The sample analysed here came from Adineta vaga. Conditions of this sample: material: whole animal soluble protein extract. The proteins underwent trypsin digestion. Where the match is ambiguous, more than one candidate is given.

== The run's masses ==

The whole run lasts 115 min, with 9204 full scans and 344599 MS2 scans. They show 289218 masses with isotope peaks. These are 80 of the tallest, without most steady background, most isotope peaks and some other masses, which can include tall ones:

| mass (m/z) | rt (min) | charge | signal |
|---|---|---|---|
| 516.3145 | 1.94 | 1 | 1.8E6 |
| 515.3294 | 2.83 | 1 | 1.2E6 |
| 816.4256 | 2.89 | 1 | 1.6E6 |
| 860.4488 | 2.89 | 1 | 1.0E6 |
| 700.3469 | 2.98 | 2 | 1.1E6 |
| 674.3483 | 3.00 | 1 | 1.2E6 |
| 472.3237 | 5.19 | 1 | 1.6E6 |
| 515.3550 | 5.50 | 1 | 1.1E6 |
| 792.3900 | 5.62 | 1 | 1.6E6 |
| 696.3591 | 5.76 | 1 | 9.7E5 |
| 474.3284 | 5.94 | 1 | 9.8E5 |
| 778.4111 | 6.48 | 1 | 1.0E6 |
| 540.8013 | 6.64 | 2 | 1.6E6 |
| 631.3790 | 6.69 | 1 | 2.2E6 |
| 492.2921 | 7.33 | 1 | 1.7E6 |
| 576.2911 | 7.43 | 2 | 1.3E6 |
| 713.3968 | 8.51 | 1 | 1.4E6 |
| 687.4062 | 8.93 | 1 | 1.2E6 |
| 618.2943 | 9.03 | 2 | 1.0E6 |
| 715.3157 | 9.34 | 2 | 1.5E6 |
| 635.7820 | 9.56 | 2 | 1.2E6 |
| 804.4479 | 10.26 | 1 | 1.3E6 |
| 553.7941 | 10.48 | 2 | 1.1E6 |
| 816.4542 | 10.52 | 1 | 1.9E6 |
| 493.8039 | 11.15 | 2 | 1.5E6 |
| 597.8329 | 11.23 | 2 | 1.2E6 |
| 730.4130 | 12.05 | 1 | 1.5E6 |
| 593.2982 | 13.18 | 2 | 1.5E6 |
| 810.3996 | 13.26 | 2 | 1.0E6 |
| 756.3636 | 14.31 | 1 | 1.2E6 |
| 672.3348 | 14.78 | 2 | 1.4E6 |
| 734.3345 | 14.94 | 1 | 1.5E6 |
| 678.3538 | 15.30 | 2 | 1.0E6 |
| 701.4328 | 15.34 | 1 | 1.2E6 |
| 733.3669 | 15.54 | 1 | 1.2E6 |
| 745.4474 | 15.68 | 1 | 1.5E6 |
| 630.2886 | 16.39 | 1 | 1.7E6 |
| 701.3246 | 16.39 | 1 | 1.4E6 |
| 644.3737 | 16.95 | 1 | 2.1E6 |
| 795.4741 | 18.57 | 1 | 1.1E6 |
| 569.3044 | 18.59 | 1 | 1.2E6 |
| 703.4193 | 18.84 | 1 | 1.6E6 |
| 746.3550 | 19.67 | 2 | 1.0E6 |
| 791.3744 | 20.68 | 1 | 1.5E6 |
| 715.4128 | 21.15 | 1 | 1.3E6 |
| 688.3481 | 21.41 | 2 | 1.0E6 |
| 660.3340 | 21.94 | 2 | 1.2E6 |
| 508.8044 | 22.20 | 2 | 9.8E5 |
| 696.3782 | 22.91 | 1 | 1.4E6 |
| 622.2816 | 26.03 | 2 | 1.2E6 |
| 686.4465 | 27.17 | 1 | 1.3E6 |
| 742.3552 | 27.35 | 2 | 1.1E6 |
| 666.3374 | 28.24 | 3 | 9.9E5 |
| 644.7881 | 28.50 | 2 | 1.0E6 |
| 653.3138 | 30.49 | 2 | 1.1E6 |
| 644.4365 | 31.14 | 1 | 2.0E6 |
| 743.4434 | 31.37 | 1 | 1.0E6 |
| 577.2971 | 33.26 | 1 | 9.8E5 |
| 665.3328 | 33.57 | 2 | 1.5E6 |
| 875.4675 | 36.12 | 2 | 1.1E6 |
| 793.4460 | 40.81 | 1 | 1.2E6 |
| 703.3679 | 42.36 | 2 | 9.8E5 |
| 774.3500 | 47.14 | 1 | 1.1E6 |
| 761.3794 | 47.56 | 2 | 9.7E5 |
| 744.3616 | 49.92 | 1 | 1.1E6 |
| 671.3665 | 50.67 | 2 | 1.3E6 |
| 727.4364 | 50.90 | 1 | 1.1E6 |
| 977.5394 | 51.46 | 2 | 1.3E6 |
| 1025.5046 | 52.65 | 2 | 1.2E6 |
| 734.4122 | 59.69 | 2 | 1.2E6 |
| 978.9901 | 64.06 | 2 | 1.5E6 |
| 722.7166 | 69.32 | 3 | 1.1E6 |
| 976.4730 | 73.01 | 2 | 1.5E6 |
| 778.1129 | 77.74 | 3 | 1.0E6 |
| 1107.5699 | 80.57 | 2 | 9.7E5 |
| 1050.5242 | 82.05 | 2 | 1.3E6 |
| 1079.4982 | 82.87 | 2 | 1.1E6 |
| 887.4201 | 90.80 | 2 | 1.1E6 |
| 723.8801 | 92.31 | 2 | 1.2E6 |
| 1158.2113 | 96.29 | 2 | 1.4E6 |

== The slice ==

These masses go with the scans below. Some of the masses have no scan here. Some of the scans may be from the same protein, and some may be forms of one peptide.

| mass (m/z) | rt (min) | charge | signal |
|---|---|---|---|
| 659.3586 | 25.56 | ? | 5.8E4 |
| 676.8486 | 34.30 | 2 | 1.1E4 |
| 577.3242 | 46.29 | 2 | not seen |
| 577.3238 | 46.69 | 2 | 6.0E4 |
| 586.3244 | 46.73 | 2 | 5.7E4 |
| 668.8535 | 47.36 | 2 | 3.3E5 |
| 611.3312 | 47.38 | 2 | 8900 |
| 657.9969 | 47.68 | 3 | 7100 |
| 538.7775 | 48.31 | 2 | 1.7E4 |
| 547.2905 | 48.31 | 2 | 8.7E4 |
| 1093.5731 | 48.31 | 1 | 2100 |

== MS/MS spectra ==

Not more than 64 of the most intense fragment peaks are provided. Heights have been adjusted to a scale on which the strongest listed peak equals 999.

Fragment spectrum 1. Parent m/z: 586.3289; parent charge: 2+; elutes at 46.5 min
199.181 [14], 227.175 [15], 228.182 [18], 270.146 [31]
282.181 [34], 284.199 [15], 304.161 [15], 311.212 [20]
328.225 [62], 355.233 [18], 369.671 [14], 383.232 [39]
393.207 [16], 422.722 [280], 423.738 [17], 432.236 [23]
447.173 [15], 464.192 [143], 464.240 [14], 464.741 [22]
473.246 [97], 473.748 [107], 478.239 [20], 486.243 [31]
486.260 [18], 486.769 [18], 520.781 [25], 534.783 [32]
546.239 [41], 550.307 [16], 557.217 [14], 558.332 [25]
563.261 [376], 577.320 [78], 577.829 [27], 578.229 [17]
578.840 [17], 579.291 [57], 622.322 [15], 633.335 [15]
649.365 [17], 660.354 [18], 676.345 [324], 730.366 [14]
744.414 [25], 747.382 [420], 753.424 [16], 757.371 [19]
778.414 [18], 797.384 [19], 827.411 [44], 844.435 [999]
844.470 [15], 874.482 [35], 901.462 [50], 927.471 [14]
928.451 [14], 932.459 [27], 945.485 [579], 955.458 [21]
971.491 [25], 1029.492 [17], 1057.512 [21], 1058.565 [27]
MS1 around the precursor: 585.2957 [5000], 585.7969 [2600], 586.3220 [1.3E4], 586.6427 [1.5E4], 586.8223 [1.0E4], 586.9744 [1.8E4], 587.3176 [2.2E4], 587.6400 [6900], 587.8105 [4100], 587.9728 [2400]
Assignments:
| m/z | ion |
|---|---|
| 304.16 | y2 +ER |
| 464.19 | y3 +C[+57.0215] |
| 563.26 | y4 +V |
| 676.35 | y5 +I |
| 747.38 | y6 +A |
| 844.44 | y7 +P |
| 422.72 | y7^2 |
| 945.49 | y8 +T |
| 473.25 | y8^2 |
| 1058.57 | y9 +I |
| 227.18 | b2 +LI |
| 328.23 | b3 +T |
| 546.24 | y4-17 |
| 827.41 | y7-17 |
| 927.47 | y8-18 |
| 928.45 | y8-17 |
| 464.24 | y8-18^2 |
| 520.78 | y9-18^2 |
| 199.18 | a2 |
| 577.32 | p-18^2 |
| 270.15 | TPA internal |
| 282.18 | PAI internal |
| 284.20 | AIV internal |
| 383.23 | ITPA internal |
| 473.75 | y8^2 M+1 |
Best hit: LITPAIVC[+57.0215]ER
ID confidence: 99%
Other contenders: nothing close

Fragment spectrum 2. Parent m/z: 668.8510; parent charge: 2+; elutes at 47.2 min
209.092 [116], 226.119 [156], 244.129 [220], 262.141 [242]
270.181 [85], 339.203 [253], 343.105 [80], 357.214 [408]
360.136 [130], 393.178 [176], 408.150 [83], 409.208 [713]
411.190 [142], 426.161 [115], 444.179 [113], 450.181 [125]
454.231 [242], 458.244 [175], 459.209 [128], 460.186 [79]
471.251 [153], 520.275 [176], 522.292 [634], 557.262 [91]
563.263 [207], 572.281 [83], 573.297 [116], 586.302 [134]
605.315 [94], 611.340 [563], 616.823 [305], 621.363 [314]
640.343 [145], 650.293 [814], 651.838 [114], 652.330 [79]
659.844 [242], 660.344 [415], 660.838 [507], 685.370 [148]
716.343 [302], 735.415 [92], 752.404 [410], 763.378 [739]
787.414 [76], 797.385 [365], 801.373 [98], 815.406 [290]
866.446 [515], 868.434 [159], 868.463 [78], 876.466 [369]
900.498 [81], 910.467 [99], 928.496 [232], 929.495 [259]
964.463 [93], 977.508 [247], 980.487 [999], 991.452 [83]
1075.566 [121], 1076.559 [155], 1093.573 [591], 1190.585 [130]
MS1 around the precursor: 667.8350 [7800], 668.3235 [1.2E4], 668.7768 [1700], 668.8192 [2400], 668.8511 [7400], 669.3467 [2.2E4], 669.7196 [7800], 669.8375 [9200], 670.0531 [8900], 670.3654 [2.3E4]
Assignments:
| m/z | ion |
|---|---|
| 262.14 | y2 +DK |
| 409.21 | y3 +F |
| 522.29 | y4 +L |
| 621.36 | y5 +V |
| 752.40 | y6 +M |
| 866.45 | y7 +N |
| 980.49 | y8 +N |
| 1093.57 | y9 +L |
| 611.34 | y10^2 +K |
| 244.13 | b2 +DK |
| 357.21 | b3 +L |
| 471.25 | b4 +N |
| 716.34 | b6 +NM |
| 815.41 | b7 +V |
| 928.50 | b8 +L |
| 1075.57 | b9 +F |
| 1190.59 | b10 +D |
| 1076.56 | y9-17 |
| 226.12 | b2-18 |
| 339.20 | b3-18 |
| 454.23 | b4-17 |
| 787.41 | a7 |
| 900.50 | a8 |
| 659.84 | p-18^2 |
| 660.34 | p-17^2 |
| 360.14 | NNM internal |
| 458.24 | NMVL internal |
| 929.50 | b8 M+1 |
Best hit: DKLNNMVLFDK
ID confidence: 99%
Other contenders: nothing close

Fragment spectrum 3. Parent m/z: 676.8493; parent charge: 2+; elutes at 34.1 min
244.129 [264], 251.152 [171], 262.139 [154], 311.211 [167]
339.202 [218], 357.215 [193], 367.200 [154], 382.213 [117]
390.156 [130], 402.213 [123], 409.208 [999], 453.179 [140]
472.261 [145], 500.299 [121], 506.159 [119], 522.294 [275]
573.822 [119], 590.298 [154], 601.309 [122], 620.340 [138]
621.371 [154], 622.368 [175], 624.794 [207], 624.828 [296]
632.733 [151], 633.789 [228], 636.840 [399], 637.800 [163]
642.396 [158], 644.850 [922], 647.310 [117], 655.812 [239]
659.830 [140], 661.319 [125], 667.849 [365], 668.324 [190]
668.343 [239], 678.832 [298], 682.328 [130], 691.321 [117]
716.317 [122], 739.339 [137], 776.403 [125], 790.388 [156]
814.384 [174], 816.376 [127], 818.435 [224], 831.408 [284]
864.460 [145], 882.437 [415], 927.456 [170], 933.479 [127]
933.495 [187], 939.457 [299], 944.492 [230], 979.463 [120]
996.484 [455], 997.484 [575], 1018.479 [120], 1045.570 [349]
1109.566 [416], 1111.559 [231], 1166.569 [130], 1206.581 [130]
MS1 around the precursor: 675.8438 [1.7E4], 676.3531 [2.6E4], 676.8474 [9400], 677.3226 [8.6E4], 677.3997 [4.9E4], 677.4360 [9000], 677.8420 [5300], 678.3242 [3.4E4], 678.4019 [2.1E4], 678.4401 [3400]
Compared with scan 2, this peptide measures about 16.00 Da heavier. Shared peaks include scan 2's b2, b3, y2, y3, y4 and y5. Moved by the same mass: scan 2's b7 to 831.41, b8 to 944.49, b10 to 1206.58, y7 to 882.44, y8 to 996.48.
Assignments:
| m/z | ion |
|---|---|
| 262.14 | y2 +DK |
| 409.21 | y3 +F |
| 522.29 | y4 +L |
| 621.37 | y5 +V |
| 882.44 | y7 +NM[+15.9949] |
| 996.48 | y8 +N |
| 1109.57 | y9 +L |
| 244.13 | b2 +DK |
| 357.22 | b3 +L |
| 831.41 | b7 |
| 944.49 | b8 +L |
| 1206.58 | b10 +FD |
| 979.46 | y8-17 |
| 1045.57 | y9-64 |
| 339.20 | b3-18 |
| 814.38 | b7-17 |
| 927.46 | b8-17 |
| 644.85 | p-64^2 |
| 667.85 | p-18^2 |
| 668.34 | p-17^2 |
Best hit: DKLNNM[+15.9949]VLFDK
ID confidence: 99%
Other contenders: nothing close

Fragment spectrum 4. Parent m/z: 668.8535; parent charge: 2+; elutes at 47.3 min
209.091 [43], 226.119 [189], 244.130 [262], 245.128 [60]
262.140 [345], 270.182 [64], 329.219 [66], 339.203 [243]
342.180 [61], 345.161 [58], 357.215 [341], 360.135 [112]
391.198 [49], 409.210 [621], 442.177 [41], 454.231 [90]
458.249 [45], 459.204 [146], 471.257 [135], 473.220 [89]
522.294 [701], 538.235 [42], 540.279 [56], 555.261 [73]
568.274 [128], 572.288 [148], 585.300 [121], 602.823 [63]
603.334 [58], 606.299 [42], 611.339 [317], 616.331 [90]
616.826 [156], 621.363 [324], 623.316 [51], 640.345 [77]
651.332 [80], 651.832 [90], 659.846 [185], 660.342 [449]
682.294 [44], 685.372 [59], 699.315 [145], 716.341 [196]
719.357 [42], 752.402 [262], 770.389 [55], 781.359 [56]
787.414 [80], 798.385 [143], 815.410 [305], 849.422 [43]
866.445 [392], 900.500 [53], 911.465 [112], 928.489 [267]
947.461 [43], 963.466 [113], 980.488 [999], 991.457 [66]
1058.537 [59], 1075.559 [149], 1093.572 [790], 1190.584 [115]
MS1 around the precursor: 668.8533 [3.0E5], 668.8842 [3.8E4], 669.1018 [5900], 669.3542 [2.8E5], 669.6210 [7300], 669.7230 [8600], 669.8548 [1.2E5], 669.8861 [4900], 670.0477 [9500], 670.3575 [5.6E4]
The same precursor as scan 2 and at about the same time. The peaks in common include that scan's y3, y4, y5, y6, y7, y8, y9 and y10^2.
Assignments:
| m/z | ion |
|---|---|
| 262.14 | y2 +DK |
| 409.21 | y3 +F |
| 522.29 | y4 +L |
| 621.36 | y5 +V |
| 752.40 | y6 +M |
| 866.45 | y7 +N |
| 980.49 | y8 +N |
| 1093.57 | y9 +L |
| 611.34 | y10^2 +K |
| 244.13 | b2 +DK |
| 357.22 | b3 +L |
| 471.26 | b4 +N |
| 585.30 | b5 +N |
| 716.34 | b6 +M |
| 815.41 | b7 +V |
| 928.49 | b8 +L |
| 1075.56 | b9 +F |
| 1190.58 | b10 +D |
| 391.20 | y3-18 |
| 849.42 | y7-17 |
| 963.47 | y8-17 |
| 602.82 | y10-17^2 |
| 226.12 | b2-18 |
| 339.20 | b3-18 |
| 454.23 | b4-17 |
| 568.27 | b5-17 |
| 699.32 | b6-17 |
| 798.39 | b7-17 |
| 911.47 | b8-17 |
| 1058.54 | b9-17 |
| 329.22 | a3 |
| 787.41 | a7 |
| 900.50 | a8 |
| 659.85 | p-18^2 |
| 660.34 | p-17^2 |
| 342.18 | LNN internal |
| 345.16 | NMV internal |
| 360.14 | NNM internal |
| 459.20 | NNMV internal |
| 473.22 | LNNM internal |
Best hit: DKLNNMVLFDK
ID confidence: 99%
Other contenders: nothing close

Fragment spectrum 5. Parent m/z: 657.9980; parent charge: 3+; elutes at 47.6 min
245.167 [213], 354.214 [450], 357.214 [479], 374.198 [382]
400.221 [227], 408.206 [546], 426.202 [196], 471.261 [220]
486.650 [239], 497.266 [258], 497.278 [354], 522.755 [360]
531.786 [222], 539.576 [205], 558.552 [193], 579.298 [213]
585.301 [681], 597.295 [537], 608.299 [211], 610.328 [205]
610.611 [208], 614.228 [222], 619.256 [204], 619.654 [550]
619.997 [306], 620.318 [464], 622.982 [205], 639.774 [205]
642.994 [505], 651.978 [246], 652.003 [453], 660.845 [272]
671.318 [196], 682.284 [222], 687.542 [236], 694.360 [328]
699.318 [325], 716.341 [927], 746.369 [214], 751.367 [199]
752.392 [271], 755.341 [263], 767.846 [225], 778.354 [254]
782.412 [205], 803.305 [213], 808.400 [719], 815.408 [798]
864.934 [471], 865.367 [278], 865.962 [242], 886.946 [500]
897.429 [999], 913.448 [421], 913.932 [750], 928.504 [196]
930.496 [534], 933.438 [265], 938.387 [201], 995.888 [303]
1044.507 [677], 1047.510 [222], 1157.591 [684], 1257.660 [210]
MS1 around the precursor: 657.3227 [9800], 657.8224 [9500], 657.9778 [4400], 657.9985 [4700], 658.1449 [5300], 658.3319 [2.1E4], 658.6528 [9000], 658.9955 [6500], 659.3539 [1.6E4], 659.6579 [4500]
Compared with scan 4, this peptide measures about 635.28 Da heavier. Recurring here: that scan's b3, b4, b5, b6, b7 and b8. Moved by the same mass: scan 4's y2 to 897.43 (y7 here), y3 to 1044.51 (y8 here), y4 to 1157.59 (y9 here).
Assignments:
| m/z | ion |
|---|---|
| 597.30 | y5 |
| 782.41 | y6 +K[+57.0215] |
| 897.43 | y7 +D |
| 1044.51 | y8 +F |
| 522.76 | y8^2 |
| 1157.59 | y9 +L |
| 579.30 | y9^2 |
| 694.36 | y11^2 +MV |
| 751.37 | y12^2 +N |
| 808.40 | y13^2 +N |
| 864.93 | y14^2 +L |
| 357.21 | b3 +DKL |
| 471.26 | b4 +N |
| 585.30 | b5 +N |
| 716.34 | b6 +M |
| 815.41 | b7 +V |
| 408.21 | b7^2 |
| 928.50 | b8 +L |
| 913.45 | b15^2 |
| 620.32 | y10-17^2 |
| 699.32 | b6-17 |
| 652.00 | p-18^3 |
Best hit: DKLNNMVLFDK[+57.0215]ATYDK
ID confidence: 75%
Other contenders: nothing close

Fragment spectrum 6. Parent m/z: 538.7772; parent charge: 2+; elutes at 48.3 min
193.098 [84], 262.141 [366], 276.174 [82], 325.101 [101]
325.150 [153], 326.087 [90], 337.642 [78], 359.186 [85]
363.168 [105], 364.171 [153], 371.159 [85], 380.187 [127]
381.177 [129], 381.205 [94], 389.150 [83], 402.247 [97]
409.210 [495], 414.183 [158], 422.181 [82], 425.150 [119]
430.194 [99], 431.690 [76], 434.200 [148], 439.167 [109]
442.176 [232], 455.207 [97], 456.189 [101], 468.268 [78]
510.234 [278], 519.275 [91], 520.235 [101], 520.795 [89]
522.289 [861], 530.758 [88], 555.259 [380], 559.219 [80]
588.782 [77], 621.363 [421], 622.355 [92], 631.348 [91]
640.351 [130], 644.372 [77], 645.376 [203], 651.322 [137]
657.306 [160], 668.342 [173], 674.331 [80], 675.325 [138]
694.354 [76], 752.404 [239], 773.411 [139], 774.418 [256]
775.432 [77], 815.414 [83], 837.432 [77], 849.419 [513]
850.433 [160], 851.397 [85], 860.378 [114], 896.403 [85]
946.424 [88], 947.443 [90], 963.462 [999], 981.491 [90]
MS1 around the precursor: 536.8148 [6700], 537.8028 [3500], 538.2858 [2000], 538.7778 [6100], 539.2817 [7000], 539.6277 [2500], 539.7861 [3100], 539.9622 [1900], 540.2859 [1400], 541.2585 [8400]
Against scan 2, this peptide measures about 260.15 Da lighter. Shared peaks include scan 2's y2, y3, y4, y5 and y6. Shifted by that mass: that scan's b6 to 456.19 (b4 here), b7 to 555.26 (b5 here), b8 to 668.34 (b6 here), b9 to 815.41 (b7 here).
Assignments:
| m/z | ion |
|---|---|
| 262.14 | y2 +DK |
| 409.21 | y3 +F |
| 522.29 | y4 +L |
| 621.36 | y5 +V |
| 752.40 | y6 +M |
| 849.42 | y7 +N[-17.0265] |
| 963.46 | y8 +N |
| 325.15 | b3 +LNN[-17.0265] |
| 456.19 | b4 +M |
| 555.26 | b5 +V |
| 668.34 | b6 +L |
| 815.41 | b7 +F |
| 946.42 | y8-17 |
| 439.17 | b4-17 |
| 651.32 | b6-17 |
| 640.35 | a6 |
| 442.18 | NN[-17.0265]MV internal |
Best hit: LNN[-17.0265]MVLFDK
ID confidence: 70%
Other contenders: nothing close

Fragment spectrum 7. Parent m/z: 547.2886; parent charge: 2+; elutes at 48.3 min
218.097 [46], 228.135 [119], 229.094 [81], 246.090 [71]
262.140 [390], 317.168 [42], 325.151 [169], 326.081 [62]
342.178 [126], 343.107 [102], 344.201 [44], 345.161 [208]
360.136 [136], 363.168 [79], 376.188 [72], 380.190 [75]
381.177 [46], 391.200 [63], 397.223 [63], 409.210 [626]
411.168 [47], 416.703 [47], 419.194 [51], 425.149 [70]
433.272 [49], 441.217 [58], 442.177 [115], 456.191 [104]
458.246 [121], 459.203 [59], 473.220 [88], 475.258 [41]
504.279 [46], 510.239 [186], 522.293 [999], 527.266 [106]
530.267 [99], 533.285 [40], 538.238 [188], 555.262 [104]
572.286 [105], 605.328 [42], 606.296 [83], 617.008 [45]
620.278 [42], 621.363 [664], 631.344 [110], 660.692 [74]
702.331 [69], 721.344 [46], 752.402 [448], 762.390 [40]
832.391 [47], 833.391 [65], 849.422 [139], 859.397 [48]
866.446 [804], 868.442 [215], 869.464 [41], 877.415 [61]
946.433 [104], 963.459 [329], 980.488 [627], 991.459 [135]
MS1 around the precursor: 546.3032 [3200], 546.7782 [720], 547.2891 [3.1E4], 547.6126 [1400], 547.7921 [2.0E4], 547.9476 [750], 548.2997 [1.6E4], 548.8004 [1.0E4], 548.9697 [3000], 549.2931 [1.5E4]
Relative to scan 2, this peptide measures about 243.12 Da lighter. The peaks in common include scan 2's y2, y3, y4, y5, y6, y7 and y8. Shifted by that mass: that scan's b6 to 473.22 (b4 here), b7 to 572.29 (b5 here).
Assignments:
| m/z | ion |
|---|---|
| 262.14 | y2 +DK |
| 409.21 | y3 +F |
| 522.29 | y4 +L |
| 621.36 | y5 +V |
| 752.40 | y6 +M |
| 866.45 | y7 +N |
| 980.49 | y8 +N |
| 228.14 | b2 +LN |
| 342.18 | b3 +N |
| 473.22 | b4 +M |
| 572.29 | b5 +V |
| 391.20 | y3-18 |
| 504.28 | y4-18 |
| 849.42 | y7-17 |
| 963.46 | y8-17 |
| 325.15 | b3-17 |
| 456.19 | b4-17 |
| 555.26 | b5-17 |
| 218.10 | NM-28 internal |
| 229.09 | NN internal |
| 246.09 | NM internal |
| 344.20 | MVL internal |
| 345.16 | NMV internal |
| 360.14 | NNM internal |
| 376.19 | LFD internal |
| 458.25 | NMVL internal |
| 459.20 | NNMV internal |
| 475.26 | VLFD internal |
Best hit: LNNMVLFDK
ID confidence: 99%
Other contenders: nothing close

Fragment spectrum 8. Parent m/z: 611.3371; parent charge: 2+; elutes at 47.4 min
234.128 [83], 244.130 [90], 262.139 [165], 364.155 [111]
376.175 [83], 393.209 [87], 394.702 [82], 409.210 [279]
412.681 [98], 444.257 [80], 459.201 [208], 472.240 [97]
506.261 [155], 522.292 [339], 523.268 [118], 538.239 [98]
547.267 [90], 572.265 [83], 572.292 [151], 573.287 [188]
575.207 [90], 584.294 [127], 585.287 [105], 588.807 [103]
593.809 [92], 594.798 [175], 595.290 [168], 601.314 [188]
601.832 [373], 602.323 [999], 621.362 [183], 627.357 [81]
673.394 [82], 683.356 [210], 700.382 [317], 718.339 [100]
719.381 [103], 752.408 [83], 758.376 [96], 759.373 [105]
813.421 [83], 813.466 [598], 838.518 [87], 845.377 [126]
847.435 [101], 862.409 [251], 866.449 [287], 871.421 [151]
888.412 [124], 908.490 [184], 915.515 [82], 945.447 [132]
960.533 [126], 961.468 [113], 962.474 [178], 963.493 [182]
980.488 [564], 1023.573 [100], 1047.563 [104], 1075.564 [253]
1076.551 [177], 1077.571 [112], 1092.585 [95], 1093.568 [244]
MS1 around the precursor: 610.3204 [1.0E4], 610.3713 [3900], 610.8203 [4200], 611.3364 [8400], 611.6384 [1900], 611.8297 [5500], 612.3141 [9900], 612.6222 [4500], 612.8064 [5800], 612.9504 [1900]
Compared with scan 2, this peptide measures about 115.03 Da lighter. The two peak together, so the shorter may have broken off the longer in the ion source. Recurring here: scan 2's y2, y3, y4, y5, y6, y7, y8 and y9. Moved by the same mass: scan 2's b6 to 601.31 (b5 here), b7 to 700.38 (b6 here), b8 to 813.47 (b7 here), b9 to 960.53 (b8 here), b10 to 1075.56 (b9 here).
Assignments:
| m/z | ion |
|---|---|
| 262.14 | y2 +DK |
| 409.21 | y3 +F |
| 522.29 | y4 +L |
| 621.36 | y5 +V |
| 752.41 | y6 +M |
| 866.45 | y7 +N |
| 980.49 | y8 +N |
| 1093.57 | y9 +L |
| 601.31 | b5 |
| 700.38 | b6 +V |
| 813.47 | b7 +L |
| 960.53 | b8 +F |
| 1075.56 | b9 +D |
| 244.13 | y2-18 |
| 962.47 | y8-18 |
| 1076.55 | y9-17 |
| 584.29 | b5-17 |
| 683.36 | b6-17 |
| 1047.56 | a9 |
| 459.20 | NNMV internal |
Best hit: KLNNMVLFDK
ID confidence: 99%
Other contenders: nothing close

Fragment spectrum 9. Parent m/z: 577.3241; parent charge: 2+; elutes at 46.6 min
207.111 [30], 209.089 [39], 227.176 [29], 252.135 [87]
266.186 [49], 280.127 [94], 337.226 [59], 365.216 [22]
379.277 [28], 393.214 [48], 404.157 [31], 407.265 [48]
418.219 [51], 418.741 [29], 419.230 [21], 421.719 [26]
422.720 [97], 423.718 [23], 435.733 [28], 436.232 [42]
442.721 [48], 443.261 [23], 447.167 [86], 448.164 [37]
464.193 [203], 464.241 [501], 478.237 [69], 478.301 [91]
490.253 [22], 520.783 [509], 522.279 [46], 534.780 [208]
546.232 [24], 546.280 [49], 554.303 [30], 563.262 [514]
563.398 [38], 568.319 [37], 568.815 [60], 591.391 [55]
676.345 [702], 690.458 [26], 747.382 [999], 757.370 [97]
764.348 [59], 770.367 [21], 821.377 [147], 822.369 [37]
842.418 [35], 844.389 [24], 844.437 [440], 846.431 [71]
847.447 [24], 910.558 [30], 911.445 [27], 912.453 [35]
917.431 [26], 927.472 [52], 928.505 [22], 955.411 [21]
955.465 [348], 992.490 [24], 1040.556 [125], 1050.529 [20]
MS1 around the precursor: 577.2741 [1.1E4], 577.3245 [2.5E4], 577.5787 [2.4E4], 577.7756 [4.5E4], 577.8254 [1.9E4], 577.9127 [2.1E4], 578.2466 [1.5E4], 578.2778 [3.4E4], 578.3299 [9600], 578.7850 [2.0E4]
Against scan 1, this peptide measures about 18.01 Da lighter. Recurring here: scan 1's b2, y3, y4, y5, y6, y7 and y7^2. Moved by the same mass, divided by the ion's charge: scan 1's y8 to 927.47, y8^2 to 464.24, y9 to 1040.56.
Assignments:
| m/z | ion |
|---|---|
| 464.19 | y3 +C[+57.0215]ER |
| 563.26 | y4 +V |
| 676.35 | y5 +I |
| 747.38 | y6 +A |
| 844.44 | y7 +P |
| 422.72 | y7^2 |
| 927.47 | y8 +T[-18.0106] |
| 464.24 | y8^2 |
| 1040.56 | y9 +I |
| 520.78 | y9^2 |
| 227.18 | b2 +LI |
| 407.27 | b4 +T[-18.0106]P |
| 478.30 | b5 +A |
| 591.39 | b6 +I |
| 690.46 | b7 +V |
| 447.17 | y3-17 |
| 546.23 | y4-17 |
| 568.32 | p-18^2 |
| 568.82 | p-17^2 |
| 252.14 | T[-18.0106]PA internal |
| 365.22 | IT[-18.0106]PA internal |
Best hit: LIT[-18.0106]PAIVC[+57.0215]ER
ID confidence: 90%
Other contenders: nothing close

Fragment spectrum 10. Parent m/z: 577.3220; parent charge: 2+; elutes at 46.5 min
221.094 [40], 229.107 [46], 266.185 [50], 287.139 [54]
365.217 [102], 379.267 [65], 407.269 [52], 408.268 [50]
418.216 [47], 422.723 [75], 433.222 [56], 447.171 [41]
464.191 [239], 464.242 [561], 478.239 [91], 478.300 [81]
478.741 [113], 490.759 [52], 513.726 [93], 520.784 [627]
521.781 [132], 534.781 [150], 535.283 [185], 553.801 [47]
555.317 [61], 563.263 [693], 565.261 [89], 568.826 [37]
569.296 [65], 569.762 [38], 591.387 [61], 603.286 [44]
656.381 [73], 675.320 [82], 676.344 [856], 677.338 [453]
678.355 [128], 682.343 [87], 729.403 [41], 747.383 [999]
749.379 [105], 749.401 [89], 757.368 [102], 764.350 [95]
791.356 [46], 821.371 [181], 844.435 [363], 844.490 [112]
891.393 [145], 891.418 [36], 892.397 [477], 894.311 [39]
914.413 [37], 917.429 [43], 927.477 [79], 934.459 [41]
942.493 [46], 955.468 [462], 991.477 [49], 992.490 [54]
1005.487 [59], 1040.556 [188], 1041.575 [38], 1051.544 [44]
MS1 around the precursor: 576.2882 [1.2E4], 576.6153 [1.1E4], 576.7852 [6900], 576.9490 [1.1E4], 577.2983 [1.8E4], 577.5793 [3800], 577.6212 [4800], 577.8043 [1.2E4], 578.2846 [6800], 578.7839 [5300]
Same precursor as scan 9 and at about the same time. Recurring here: scan 9's y5, y6, y7, y7^2, y8, y8^2, y9 and y9^2.
Assignments:
| m/z | ion |
|---|---|
| 464.19 | y3 +C[+57.0215]ER |
| 563.26 | y4 +V |
| 676.34 | y5 +I |
| 747.38 | y6 +A |
| 844.44 | y7 +P |
| 422.72 | y7^2 |
| 927.48 | y8 +T[-18.0106] |
| 464.24 | y8^2 |
| 1040.56 | y9 +I |
| 520.78 | y9^2 |
| 407.27 | b4 |
| 478.30 | b5 +A |
| 591.39 | b6 +I |
| 287.14 | y2-17 |
| 447.17 | y3-17 |
| 365.22 | IT[-18.0106]PA internal |
Best hit: LIT[-18.0106]PAIVC[+57.0215]ER
ID confidence: 90%
Other contenders: nothing close

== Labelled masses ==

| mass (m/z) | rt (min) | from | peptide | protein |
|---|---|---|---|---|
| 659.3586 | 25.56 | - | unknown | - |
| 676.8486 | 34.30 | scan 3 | DKLNNM[+15.9949]VLFDK | 40S ribosomal protein S25 (A0A814JM02) |
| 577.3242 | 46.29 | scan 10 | LIT[-18.0106]PAIVC[+57.0215]ER | 40S ribosomal protein S25 (A0A814JM02) |
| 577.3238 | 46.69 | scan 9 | LIT[-18.0106]PAIVC[+57.0215]ER | 40S ribosomal protein S25 (A0A814JM02) |
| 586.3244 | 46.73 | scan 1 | LITPAIVC[+57.0215]ER | 40S ribosomal protein S25 (A0A814JM02) |
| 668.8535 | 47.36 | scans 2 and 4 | DKLNNMVLFDK | 40S ribosomal protein S25 (A0A814JM02) |
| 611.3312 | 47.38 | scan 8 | KLNNMVLFDK | 40S ribosomal protein S25 (A0A814JM02) |
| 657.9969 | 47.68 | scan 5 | DKLNNMVLFDK[+57.0215]ATYDK (uncertain) | 40S ribosomal protein S25 (A0A814JM02), if the peptide is right |
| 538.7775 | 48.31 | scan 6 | LNN[-17.0265]MVLFDK (uncertain) | 40S ribosomal protein S25 (A0A814JM02), if the peptide is right |
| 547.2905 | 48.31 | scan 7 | LNNMVLFDK | 40S ribosomal protein S25 (A0A814JM02) |
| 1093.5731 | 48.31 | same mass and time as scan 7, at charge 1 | LNNMVLFDK | 40S ribosomal protein S25 (A0A814JM02) |

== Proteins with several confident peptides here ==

- Scans 1, 2, 3, 4, 7, 8, 9 and 10: 4 peptides of 40S ribosomal protein S25 (EDS130_LOCUS16887, A0A814JM02, Adineta ricciae). These scans cover residues 37-47 and 62-71 of its 154 residues. Scans 5 and 6 may belong here too.